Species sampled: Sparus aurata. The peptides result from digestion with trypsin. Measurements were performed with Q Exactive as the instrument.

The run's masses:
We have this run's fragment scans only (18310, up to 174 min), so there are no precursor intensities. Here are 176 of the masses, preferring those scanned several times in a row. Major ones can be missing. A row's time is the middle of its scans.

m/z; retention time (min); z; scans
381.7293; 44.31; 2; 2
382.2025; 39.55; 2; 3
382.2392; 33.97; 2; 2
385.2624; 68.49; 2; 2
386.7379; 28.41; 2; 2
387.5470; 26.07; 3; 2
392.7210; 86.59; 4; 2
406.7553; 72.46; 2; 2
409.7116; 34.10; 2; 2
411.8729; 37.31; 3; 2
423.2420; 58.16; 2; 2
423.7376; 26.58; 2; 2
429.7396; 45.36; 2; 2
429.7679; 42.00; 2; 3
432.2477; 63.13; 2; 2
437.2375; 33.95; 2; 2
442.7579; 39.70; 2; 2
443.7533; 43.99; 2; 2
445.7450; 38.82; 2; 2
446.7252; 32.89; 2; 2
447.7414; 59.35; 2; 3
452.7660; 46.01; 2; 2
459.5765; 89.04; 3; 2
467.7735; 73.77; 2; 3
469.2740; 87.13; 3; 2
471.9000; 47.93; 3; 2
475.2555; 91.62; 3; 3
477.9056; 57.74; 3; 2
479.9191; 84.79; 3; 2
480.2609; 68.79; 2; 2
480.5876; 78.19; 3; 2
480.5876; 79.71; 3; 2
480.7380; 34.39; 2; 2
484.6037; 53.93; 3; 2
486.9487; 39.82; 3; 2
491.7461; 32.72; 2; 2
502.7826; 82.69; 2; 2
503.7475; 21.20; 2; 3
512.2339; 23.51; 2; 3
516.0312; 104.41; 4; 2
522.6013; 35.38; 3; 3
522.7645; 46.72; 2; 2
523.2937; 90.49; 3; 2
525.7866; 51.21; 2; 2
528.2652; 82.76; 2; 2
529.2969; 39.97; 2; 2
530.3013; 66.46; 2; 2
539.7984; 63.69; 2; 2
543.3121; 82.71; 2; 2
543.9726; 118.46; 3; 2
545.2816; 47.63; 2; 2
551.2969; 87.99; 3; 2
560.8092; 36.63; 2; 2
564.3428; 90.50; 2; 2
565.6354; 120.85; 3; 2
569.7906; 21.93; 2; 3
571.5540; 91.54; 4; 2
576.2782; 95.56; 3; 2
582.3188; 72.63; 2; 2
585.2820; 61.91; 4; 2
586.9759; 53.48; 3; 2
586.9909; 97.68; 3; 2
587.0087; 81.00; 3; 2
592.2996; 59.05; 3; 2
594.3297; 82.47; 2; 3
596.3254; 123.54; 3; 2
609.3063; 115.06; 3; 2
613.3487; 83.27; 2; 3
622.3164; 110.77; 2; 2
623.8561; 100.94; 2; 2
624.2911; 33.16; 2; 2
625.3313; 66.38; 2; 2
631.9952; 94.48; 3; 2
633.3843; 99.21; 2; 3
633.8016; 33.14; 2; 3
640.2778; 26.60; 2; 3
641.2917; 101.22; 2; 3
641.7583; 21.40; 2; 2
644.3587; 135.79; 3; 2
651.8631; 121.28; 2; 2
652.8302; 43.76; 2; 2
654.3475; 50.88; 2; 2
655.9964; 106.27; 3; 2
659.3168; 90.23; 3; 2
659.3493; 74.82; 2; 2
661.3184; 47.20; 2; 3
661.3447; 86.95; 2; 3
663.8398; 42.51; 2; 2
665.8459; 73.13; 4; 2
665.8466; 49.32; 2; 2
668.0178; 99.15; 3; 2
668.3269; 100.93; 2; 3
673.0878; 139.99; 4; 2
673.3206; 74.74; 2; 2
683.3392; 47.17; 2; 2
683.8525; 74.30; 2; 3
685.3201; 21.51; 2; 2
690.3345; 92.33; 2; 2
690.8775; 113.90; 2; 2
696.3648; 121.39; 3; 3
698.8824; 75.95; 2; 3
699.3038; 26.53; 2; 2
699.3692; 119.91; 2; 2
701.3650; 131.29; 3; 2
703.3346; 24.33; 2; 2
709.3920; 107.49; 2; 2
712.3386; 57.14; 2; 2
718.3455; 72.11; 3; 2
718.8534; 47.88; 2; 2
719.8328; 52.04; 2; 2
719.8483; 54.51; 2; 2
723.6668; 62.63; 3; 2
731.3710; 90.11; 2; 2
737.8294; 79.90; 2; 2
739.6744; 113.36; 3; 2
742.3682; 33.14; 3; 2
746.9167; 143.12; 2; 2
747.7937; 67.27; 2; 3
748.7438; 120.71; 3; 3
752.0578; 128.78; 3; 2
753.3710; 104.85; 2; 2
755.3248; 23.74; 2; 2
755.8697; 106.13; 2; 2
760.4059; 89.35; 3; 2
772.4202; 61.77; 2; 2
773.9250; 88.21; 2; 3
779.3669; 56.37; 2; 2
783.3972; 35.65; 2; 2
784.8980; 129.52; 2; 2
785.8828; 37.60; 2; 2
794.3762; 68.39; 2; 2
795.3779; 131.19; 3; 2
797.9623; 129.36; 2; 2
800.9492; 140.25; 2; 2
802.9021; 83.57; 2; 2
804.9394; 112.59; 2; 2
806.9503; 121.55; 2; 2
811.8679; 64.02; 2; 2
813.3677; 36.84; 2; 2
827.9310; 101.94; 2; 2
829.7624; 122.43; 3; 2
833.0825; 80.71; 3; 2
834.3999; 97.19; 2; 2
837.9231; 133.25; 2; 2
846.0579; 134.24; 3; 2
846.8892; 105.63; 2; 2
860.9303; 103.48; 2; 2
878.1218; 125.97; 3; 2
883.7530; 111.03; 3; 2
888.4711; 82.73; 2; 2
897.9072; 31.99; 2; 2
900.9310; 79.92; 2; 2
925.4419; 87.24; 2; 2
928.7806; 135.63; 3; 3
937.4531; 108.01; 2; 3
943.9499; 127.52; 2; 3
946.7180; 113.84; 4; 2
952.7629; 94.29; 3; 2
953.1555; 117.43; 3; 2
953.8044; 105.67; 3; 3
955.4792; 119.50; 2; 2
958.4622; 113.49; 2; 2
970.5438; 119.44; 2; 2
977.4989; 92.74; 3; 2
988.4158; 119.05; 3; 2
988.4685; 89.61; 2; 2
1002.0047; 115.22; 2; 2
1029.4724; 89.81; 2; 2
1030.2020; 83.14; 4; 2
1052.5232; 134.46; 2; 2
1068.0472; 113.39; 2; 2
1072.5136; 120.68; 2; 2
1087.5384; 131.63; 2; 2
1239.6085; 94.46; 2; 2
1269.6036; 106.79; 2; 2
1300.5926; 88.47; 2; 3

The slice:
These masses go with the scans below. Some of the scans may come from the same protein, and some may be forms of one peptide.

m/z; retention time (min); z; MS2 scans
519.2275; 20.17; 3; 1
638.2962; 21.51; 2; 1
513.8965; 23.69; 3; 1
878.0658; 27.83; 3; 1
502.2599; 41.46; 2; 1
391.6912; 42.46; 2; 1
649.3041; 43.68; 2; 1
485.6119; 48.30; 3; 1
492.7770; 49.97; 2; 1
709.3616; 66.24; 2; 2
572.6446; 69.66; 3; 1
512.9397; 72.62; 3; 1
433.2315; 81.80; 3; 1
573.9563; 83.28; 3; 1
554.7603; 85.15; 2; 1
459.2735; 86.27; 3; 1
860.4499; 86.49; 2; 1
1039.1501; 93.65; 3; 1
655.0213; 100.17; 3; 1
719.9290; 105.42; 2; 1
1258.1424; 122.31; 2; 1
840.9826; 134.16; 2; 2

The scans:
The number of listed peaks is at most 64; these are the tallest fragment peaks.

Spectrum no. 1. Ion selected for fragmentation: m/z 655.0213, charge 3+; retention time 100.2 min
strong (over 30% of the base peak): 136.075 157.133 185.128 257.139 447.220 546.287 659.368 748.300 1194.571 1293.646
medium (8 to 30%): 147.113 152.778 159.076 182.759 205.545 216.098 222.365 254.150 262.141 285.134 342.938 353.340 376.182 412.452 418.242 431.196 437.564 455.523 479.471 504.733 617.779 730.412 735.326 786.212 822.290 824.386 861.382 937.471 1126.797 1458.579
Putative IDs: {"AILGTLTVEQIYQDRDK": "99%"}
Fragment assignments: 136.075 [Imm-Y], 147.113 [y1], 157.133 [a2], 185.128 [b2], 262.141 [y2], 418.242 [y3], 824.386 [y6], 937.471 [y7], 1194.571 [y9], 1293.646 [y10]
Likely also present: HFSGFGDISTNAAIVANDK (3+), giving 285.134 [b2], 376.182 [y3], 447.220 [y4], 546.287 [y5], 659.368 [y6], 730.412 [y7], 748.300 [b7], 861.382 [b8]

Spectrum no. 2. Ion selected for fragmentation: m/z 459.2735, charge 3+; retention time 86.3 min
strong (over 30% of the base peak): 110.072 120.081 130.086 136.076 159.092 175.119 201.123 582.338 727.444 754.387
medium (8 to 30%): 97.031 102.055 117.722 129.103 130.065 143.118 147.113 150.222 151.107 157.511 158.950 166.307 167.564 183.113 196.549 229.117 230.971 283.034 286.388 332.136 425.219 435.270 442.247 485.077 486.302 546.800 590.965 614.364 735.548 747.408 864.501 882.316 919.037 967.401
Putative IDs: {"LDLAVHLQPITR": "99%"}
Fragment assignments: 110.072 [Imm-H], 175.119 [y1], 201.123 [a2], 229.117 [b2], 486.302 [y4], 614.364 [y5], 727.444 [y6], 864.501 [y7]

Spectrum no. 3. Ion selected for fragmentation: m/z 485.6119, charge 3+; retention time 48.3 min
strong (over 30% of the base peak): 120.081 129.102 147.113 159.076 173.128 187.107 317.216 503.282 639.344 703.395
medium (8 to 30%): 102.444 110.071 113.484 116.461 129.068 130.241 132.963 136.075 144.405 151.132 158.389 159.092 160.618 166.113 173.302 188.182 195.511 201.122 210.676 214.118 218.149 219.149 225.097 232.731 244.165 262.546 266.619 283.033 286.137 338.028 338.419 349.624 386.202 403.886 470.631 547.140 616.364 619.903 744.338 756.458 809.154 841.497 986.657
Putative IDs: {"VKGEAPGLSIGEVAK": "99%"}
Fragment assignments: 129.102 [y1-H2O], 147.113 [y1], 201.122 [y2-NH3], 218.149 [y2], 286.137 [int(GEV)], 317.216 [y3], 386.202 [int(KGEA)], 503.282 [y5], 616.364 [y6], 639.344 [b7], 703.395 [y7]

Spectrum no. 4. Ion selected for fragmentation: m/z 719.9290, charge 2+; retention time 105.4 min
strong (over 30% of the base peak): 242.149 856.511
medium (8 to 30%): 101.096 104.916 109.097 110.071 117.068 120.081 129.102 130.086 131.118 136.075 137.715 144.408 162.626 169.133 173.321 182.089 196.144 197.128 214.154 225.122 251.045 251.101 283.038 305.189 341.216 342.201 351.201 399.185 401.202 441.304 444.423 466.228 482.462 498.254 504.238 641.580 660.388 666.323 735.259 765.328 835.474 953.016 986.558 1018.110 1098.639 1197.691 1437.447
Putative IDs: {"LQVLEPVSDVVIK": "90%"}
Fragment assignments: 129.102 [y1-H2O], 130.086 [y1-NH3], 214.154 [a2], 225.122 [b2-NH3], 242.149 [b2], 341.216 [b3], 342.201 [int(VLE)], 399.185 [int(PVSD)], 401.202 [int(VSDV)], 441.304 [y4-NH3], 498.254 [int(PVSDV)], 660.388 [y6], 856.511 [y8], 1098.639 [y10], 1197.691 [y11]

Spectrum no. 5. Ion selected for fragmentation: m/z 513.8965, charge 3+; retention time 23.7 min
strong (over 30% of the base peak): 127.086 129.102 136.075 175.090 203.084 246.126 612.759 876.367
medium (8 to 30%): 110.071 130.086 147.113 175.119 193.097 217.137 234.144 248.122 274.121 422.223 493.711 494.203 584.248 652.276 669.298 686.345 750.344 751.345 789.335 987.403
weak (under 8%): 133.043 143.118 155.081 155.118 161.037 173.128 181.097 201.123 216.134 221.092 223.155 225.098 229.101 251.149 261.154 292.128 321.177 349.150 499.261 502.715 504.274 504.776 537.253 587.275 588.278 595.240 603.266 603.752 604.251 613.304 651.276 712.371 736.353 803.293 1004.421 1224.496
Putative IDs: {"AMIGYQSHDDTSSK": "99%"}
Fragment assignments: 110.071 [Imm-H], 129.102 [y1-H2O], 130.086 [y1-NH3], 136.075 [Imm-Y], 147.113 [y1], 175.090 [a2], 193.097 [int(GY-CO)], 203.084 [b2], 216.134 [y2-H2O], 221.092 [int(GY)], 225.098 [int(SH)], 234.144 [y2], 292.128 [int(YQ)], 321.177 [y3], 349.150 [int(GYQ)], 422.223 [y4], 494.203 [y9-NH3++], 502.715 [y9++], 537.253 [y5], 584.248 [y10++], 603.752 [y11-H2O++], 604.251 [y11-NH3++], 612.759 [y11++], 652.276 [y6], 669.298 [y12++], 751.345 [b7], 789.335 [y7], 876.367 [y8], 987.403 [y9-NH3], 1004.421 [y9]

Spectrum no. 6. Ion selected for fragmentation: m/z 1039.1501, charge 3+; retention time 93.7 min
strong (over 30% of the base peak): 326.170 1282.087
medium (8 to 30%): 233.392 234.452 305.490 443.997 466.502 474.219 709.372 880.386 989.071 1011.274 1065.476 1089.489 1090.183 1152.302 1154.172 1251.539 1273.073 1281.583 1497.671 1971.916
Putative IDs: {"VEPLDPPEGSSPGEQVFVEGYENGKPDDK": "60%"}
Fragment assignments: 326.170 [b3], 474.219 [y4], 1065.476 [y9], 1251.539 [y11], 1273.073 [y24-NH3++], 1281.583 [y24++], 1282.087 [y24++ M+1], 1497.671 [y13]

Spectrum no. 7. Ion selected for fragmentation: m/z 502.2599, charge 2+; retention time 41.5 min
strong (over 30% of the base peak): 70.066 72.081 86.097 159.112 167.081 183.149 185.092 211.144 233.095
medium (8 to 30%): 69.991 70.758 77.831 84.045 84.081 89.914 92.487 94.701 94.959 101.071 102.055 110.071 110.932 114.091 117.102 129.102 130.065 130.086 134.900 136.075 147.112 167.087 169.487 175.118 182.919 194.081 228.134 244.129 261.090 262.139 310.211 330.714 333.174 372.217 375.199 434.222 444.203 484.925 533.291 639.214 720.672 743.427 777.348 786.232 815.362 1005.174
Putative IDs: {"EMPIVTADK": "99%"}
Fragment assignments: 70.066 [Imm-P], 72.081 [Imm-V], 84.045 [Imm-E-H2O], 84.081 [Imm-K-NH3], 86.097 [Imm-L/I], 102.055 [a1], 129.102 [y1-H2O], 130.086 [y1-NH3], 147.112 [y1], 233.095 [a2], 244.129 [y2-H2O], 261.090 [b2], 262.139 [y2], 310.211 [int(PIV)], 333.174 [y3], 372.217 [y7++], 434.222 [y4], 533.291 [y5], 743.427 [y7]

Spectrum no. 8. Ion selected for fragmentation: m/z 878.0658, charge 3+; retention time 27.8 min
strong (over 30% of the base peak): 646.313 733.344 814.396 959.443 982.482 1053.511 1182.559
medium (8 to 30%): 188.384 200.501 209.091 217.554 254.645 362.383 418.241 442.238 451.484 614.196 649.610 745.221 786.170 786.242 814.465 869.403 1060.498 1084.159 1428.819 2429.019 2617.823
Putative IDs: {"KGEAAEVEPAAETSSDTPESPSSNNK": "90%"}
Fragment assignments: 646.313 [y6], 733.344 [y7], 814.396 [b8], 959.443 [y9], 982.482 [b10], 1053.511 [b11], 1060.498 [y10], 1182.559 [b12], 2429.019 [y24-H2O]

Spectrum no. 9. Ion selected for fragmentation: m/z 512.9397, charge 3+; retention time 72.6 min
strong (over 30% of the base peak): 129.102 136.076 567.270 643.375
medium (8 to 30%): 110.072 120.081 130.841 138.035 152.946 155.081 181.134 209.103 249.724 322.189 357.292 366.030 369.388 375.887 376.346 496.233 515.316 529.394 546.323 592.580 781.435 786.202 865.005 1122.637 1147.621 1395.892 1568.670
Putative IDs: {"AHLMNPMVPGLTGAK": "90%"}
Fragment assignments: 110.072 [Imm-H], 129.102 [y1-H2O], 209.103 [b2], 322.189 [b3], 496.233 [int(HLMN)], 546.323 [y6], 567.270 [b5], 643.375 [y7]

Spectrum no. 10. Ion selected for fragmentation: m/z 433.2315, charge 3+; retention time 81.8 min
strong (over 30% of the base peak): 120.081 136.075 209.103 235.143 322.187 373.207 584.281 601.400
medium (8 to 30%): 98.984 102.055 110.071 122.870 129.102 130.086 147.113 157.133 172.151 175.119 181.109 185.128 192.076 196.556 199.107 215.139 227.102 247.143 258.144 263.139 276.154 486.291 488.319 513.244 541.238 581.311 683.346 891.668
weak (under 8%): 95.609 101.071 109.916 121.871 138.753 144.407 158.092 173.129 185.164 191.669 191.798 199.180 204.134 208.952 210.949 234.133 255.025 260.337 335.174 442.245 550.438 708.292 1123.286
Putative IDs: {"AHLFDVELPEK": "99%"}
Fragment assignments: 102.055 [Imm-E], 110.071 [Imm-H], 120.081 [Imm-F], 129.102 [y1-H2O], 130.086 [y1-NH3], 147.113 [y1], 181.109 [a2], 199.107 [int(PE-CO)], 209.103 [b2], 227.102 [int(PE)], 258.144 [y2-H2O], 276.154 [y2], 322.187 [b3], 373.207 [y3], 486.291 [y4], 513.244 [int(HLFD)], 584.281 [b5], 683.346 [b6]

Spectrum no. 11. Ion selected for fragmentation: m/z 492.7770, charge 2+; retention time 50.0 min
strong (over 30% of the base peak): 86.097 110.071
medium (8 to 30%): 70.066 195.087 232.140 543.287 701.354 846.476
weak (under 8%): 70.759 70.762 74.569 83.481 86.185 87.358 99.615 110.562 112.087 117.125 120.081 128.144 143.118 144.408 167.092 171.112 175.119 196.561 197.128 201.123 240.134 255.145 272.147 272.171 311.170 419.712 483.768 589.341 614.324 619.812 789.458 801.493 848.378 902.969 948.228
Putative IDs: {"LGLSAPVDGR": "99%"}
Fragment assignments: 70.066 [Imm-P], 86.097 [Imm-L/I], 112.087 [Imm-R-NH3], 143.118 [a2], 171.112 [b2], 175.119 [y1], 232.140 [y2], 272.147 [y5++], 483.768 [prec-H2O++], 543.287 [y5], 614.324 [y6], 701.354 [y7]

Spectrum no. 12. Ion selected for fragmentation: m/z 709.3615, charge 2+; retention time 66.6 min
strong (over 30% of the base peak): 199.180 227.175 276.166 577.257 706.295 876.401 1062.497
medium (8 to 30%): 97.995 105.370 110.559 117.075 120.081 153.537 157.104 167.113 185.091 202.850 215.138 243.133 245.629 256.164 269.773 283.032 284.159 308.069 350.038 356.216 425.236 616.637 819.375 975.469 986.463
Putative IDs: {"ILESVGIEADDTR": "99%"}
Fragment assignments: 199.180 [a2], 215.138 [int(LE-CO)], 227.175 [b2], 243.133 [int(LE)], 276.166 [y2], 356.216 [b3], 425.236 [b4-H2O], 577.257 [y5], 706.295 [y6], 819.375 [y7], 876.401 [y8], 975.469 [y9], 1062.497 [y10]

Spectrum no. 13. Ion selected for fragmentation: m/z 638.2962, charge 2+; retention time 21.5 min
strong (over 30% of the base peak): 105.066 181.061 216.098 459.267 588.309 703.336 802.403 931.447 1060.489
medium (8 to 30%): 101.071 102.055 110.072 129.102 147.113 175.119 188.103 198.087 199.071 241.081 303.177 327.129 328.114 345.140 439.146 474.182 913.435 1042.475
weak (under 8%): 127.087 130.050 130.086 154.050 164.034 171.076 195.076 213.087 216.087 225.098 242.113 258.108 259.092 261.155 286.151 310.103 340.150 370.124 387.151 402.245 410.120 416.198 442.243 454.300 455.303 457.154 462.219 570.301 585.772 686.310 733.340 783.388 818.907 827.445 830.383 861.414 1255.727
Putative IDs: {"SQEEVDEGVQR": "99%"}
Fragment assignments: 101.071 [Imm-Q], 102.055 [Imm-E], 175.119 [y1], 188.103 [a2], 198.087 [b2-H2O], 199.071 [b2-NH3], 216.098 [b2], 241.081 [int(EE-H2O)], 258.108 [int(QE)], 259.092 [int(EE)], 286.151 [y2-NH3], 303.177 [y2], 327.129 [b3-H2O], 328.114 [b3-NH3], 345.140 [b3], 387.151 [int(QEE)], 402.245 [y3], 442.243 [y4-NH3], 457.154 [b4-NH3], 459.267 [y4], 474.182 [b4], 570.301 [y5-H2O], 585.772 [y10-H2O++], 588.309 [y5], 686.310 [y6-NH3], 703.336 [y6], 802.403 [y7], 913.435 [y8-H2O], 931.447 [y8], 1042.475 [y9-H2O], 1060.489 [y9]

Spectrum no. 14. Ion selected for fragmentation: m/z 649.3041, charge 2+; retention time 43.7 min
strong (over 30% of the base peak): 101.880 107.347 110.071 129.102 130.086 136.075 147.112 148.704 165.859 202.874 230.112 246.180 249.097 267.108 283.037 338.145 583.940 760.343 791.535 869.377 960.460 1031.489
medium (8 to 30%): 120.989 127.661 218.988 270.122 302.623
Putative IDs: {"EHASIYQMYR": "90%"}
Fragment assignments: 110.071 [Imm-H], 136.075 [Imm-Y], 249.097 [b2-H2O], 267.108 [b2], 338.145 [b3], 760.343 [y5], 960.460 [y7], 1031.489 [y8]

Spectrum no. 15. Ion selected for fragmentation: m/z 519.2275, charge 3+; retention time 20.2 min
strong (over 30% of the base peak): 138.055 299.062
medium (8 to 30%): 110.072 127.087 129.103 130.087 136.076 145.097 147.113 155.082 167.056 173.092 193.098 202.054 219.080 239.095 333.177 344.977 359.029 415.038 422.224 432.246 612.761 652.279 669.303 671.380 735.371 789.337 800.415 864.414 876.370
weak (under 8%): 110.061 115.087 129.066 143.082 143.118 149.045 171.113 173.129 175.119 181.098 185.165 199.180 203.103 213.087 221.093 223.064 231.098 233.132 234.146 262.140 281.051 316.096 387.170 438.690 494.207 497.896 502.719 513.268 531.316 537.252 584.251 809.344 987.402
Compared with scan 5, this peptide measures about 15.99 Da heavier. Shared peaks include that scan's y5, y6, y7, y8, y9++, y10++, y11++ and y12++. Moved by the same mass: scan 5's b2 to 219.080.
Putative IDs: {"AM(ox)IGYQSHDDTSSK": "99%"}
Fragment assignments: 110.072 [Imm-H], 129.103 [y1-H2O], 130.087 [y1-NH3], 136.076 [Imm-Y], 147.113 [y1], 155.082 [b2-CH4SO], 203.103 [y4-NH3++], 219.080 [b2], 234.146 [y2], 422.224 [y4], 438.690 [y8++], 494.207 [y9-NH3++], 497.896 [prec-CH4SO+++], 502.719 [y9++], 537.252 [y5], 584.251 [y10++], 612.761 [y11++], 652.279 [y6], 669.303 [y12++], 789.337 [y7], 876.370 [y8], 987.402 [y9-NH3]

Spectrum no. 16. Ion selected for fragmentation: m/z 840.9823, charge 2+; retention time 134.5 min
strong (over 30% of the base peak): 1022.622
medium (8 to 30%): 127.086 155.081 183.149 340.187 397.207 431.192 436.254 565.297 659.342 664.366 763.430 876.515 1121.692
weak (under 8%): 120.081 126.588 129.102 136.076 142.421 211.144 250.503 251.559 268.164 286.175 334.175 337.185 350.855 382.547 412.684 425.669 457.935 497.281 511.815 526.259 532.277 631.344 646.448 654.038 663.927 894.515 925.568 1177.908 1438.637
Putative IDs: {"GPLEYVPPAAVEVVLK": "90%"}
Fragment assignments: 127.086 [a2], 129.102 [y1-H2O], 136.076 [Imm-Y], 155.081 [b2], 183.149 [int(PL-CO)], 211.144 [int(PL)], 268.164 [b3], 337.185 [int(PPAA)], 340.187 [int(PLE)], 397.207 [b4], 436.254 [int(PPAAV)], 511.815 [y10++], 565.297 [int(PPAAVE)], 631.344 [a6], 659.342 [b6], 925.568 [y9], 1022.622 [y10], 1121.692 [y11]

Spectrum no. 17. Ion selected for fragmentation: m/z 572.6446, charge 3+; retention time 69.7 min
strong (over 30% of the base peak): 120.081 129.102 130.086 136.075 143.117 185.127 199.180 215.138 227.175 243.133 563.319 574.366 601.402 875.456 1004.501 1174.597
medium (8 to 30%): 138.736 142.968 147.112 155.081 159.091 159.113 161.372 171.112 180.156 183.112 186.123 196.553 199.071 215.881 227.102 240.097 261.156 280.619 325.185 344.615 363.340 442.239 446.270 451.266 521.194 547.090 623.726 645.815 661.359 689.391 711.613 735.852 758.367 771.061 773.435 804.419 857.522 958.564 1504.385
Relative to scan 12, the neutral mass is about 298.20 Da heavier. Recurring here: scan 12's b2. Moved by the same mass: that scan's y2 to 574.366 (y5 here), y5 to 875.456 (y8 here), y6 to 1004.501 (y9 here), y8 to 1174.597 (y11 here).
Putative IDs: {"ILESVGIEADDTRLGK": "99%"}
Fragment assignments: 129.102 [y1-H2O], 130.086 [y1-NH3], 147.112 [y1], 159.113 [y3++], 186.123 [y2-H2O], 199.180 [a2], 227.175 [b2], 574.366 [y5], 689.391 [y6], 804.419 [y7], 875.456 [y8], 1004.501 [y9], 1174.597 [y11]

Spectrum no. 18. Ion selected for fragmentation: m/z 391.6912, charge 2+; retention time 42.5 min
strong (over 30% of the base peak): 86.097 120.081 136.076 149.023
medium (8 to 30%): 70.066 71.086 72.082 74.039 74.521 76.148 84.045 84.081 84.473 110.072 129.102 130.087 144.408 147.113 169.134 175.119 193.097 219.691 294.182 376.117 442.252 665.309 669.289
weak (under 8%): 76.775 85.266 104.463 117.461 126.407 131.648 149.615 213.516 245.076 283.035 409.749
Putative IDs: no confident match

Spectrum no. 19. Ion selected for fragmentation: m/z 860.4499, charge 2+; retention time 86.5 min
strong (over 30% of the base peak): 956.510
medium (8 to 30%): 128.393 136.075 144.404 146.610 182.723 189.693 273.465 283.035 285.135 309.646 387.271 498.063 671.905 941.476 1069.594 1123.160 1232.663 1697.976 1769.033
Putative IDs: {"IAESSYLPTQQDVLR": "90%"}
Fragment assignments: 136.075 [Imm-Y], 387.271 [y3], 956.510 [y8], 1069.594 [y9], 1232.663 [y10]

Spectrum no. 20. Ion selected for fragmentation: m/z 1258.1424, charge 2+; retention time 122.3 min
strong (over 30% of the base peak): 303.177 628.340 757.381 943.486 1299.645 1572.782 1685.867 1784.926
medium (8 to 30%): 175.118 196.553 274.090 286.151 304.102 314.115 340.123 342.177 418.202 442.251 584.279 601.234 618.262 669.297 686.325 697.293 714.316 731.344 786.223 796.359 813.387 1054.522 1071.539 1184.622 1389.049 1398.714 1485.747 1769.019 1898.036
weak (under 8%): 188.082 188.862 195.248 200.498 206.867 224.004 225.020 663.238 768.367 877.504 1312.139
Putative IDs: {"FNQNNLVISSVDIQSVEPIDQR": "99%"}
Fragment assignments: 175.118 [y1], 286.151 [y2-NH3], 303.177 [y2], 342.177 [int(NNL)], 418.202 [y3], 601.234 [b5-NH3], 618.262 [b5], 628.340 [y5], 714.316 [b6-NH3], 731.344 [b6], 757.381 [y6], 813.387 [b7-NH3], 943.486 [b8], 1054.522 [y9-NH3], 1071.539 [y9], 1184.622 [y10], 1299.645 [y11], 1398.714 [y12], 1485.747 [y13], 1572.782 [b14], 1685.867 [y15], 1784.926 [y16]

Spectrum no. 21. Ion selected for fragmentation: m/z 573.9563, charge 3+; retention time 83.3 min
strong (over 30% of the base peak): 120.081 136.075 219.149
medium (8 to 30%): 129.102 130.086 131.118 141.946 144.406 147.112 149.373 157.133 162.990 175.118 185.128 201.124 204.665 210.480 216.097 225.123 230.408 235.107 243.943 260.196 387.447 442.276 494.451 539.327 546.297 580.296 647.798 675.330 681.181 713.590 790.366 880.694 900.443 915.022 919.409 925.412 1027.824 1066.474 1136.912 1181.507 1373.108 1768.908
Putative IDs: {"LQALLDFEEDGGEKR": "99%"}
Fragment assignments: 120.081 [Imm-F], 175.118 [y1], 225.123 [b2-NH3], 546.297 [y5], 647.798 [y11++], 790.366 [y7], 919.409 [y8], 1066.474 [y9], 1181.507 [y10]

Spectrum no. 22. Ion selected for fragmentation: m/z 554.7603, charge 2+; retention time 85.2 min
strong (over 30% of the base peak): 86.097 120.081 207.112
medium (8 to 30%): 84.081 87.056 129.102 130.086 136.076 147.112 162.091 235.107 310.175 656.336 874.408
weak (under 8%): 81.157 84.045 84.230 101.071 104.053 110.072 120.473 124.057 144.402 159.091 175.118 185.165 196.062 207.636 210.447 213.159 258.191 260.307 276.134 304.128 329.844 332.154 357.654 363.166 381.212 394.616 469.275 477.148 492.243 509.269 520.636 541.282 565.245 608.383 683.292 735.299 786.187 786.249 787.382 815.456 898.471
Putative IDs: {"SFSMFQAYK": "99%"}
Fragment assignments: 84.045 [Imm-Q-NH3], 84.081 [Imm-K-NH3], 101.071 [Imm-Q], 104.053 [Imm-M], 120.081 [Imm-F], 129.102 [y1-H2O], 130.086 [y1-NH3], 136.076 [Imm-Y], 147.112 [y1], 207.112 [a2], 235.107 [b2], 276.134 [int(FQ)], 304.128 [b3-H2O], 310.175 [y2], 363.166 [int(QAY)], 381.212 [y3], 492.243 [y4-NH3], 509.269 [y4], 656.336 [y5], 787.382 [y6], 874.408 [y7]

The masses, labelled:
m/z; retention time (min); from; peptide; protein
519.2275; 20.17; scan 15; AM(ox)IGYQSHDDTSSK; eif4e1c
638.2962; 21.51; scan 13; SQEEVDEGVQR; HMBS
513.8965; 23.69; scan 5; AMIGYQSHDDTSSK; eif4e1c
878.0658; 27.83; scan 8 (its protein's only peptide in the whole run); KGEAAEVEPAAETSSDTPESPSSNNK; WDR91 (rests on one peptide)
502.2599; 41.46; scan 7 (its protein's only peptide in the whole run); EMPIVTADK; tm6sf2a (rests on one peptide)
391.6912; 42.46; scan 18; not assigned; -
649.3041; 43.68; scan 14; EHASIYQMYR; Zgc:162396 (A0A671VYS5)
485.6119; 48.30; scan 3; VKGEAPGLSIGEVAK; High mobility group-T protein-like (A0A671YGC2)
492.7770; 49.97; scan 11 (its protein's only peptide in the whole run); LGLSAPVDGR; PARP catalytic domain-containing protein (A0A671XHZ7) (rests on one peptide)
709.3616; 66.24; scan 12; ILESVGIEADDTR; Large ribosomal subunit protein P2 (A0A671TSZ7)
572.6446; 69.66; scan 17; ILESVGIEADDTRLGK; Large ribosomal subunit protein P2 (A0A671TSZ7)
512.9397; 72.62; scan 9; AHLMNPMVPGLTGAK; YARS1
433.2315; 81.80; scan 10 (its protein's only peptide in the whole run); AHLFDVELPEK; NIT1 (rests on one peptide)
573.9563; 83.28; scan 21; LQALLDFEEDGGEKR; MVP
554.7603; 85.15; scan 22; SFSMFQAYK; Zgc:162396 (A0A671VYS5)
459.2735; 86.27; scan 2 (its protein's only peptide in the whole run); LDLAVHLQPITR; SNRNP200 (rests on one peptide)
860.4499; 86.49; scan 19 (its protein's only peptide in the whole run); IAESSYLPTQQDVLR; Guanine nucleotide-binding protein subunit alpha (A0A671VHW3) (rests on one peptide)
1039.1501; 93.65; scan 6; VEPLDPPEGSSPGEQVFVEGYENGKPDDK (uncertain); YARS1, if the peptide is right
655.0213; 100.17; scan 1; AILGTLTVEQIYQDRDK; FLOT2
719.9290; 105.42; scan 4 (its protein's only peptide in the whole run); LQVLEPVSDVVIK; Carcinoembryonic antigen-related cell adhesion molecule 20-like (A0A671TXM6) (rests on one peptide)
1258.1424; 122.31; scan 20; FNQNNLVISSVDIQSVEPIDQR; MVP
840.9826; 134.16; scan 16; GPLEYVPPAAVEVVLK; MVP

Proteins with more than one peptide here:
- Scans 12 and 17: 2 peptides of Large ribosomal subunit protein P2 (LOC115579752, A0A671TSZ7). These scans cover residues 26-41 of its 110 residues.
- Scans 14 and 22: 2 peptides of Zgc:162396 (zgc:162396, A0A671VYS5). These scans cover residues 10-19 and 218-226 of its 272 residues.
- Scans 16, 20 and 21: 3 peptides of Major vault protein (MVP, A0A671WGR6). These scans cover residues 136-150, 395-410 and 649-670 of its 882 residues.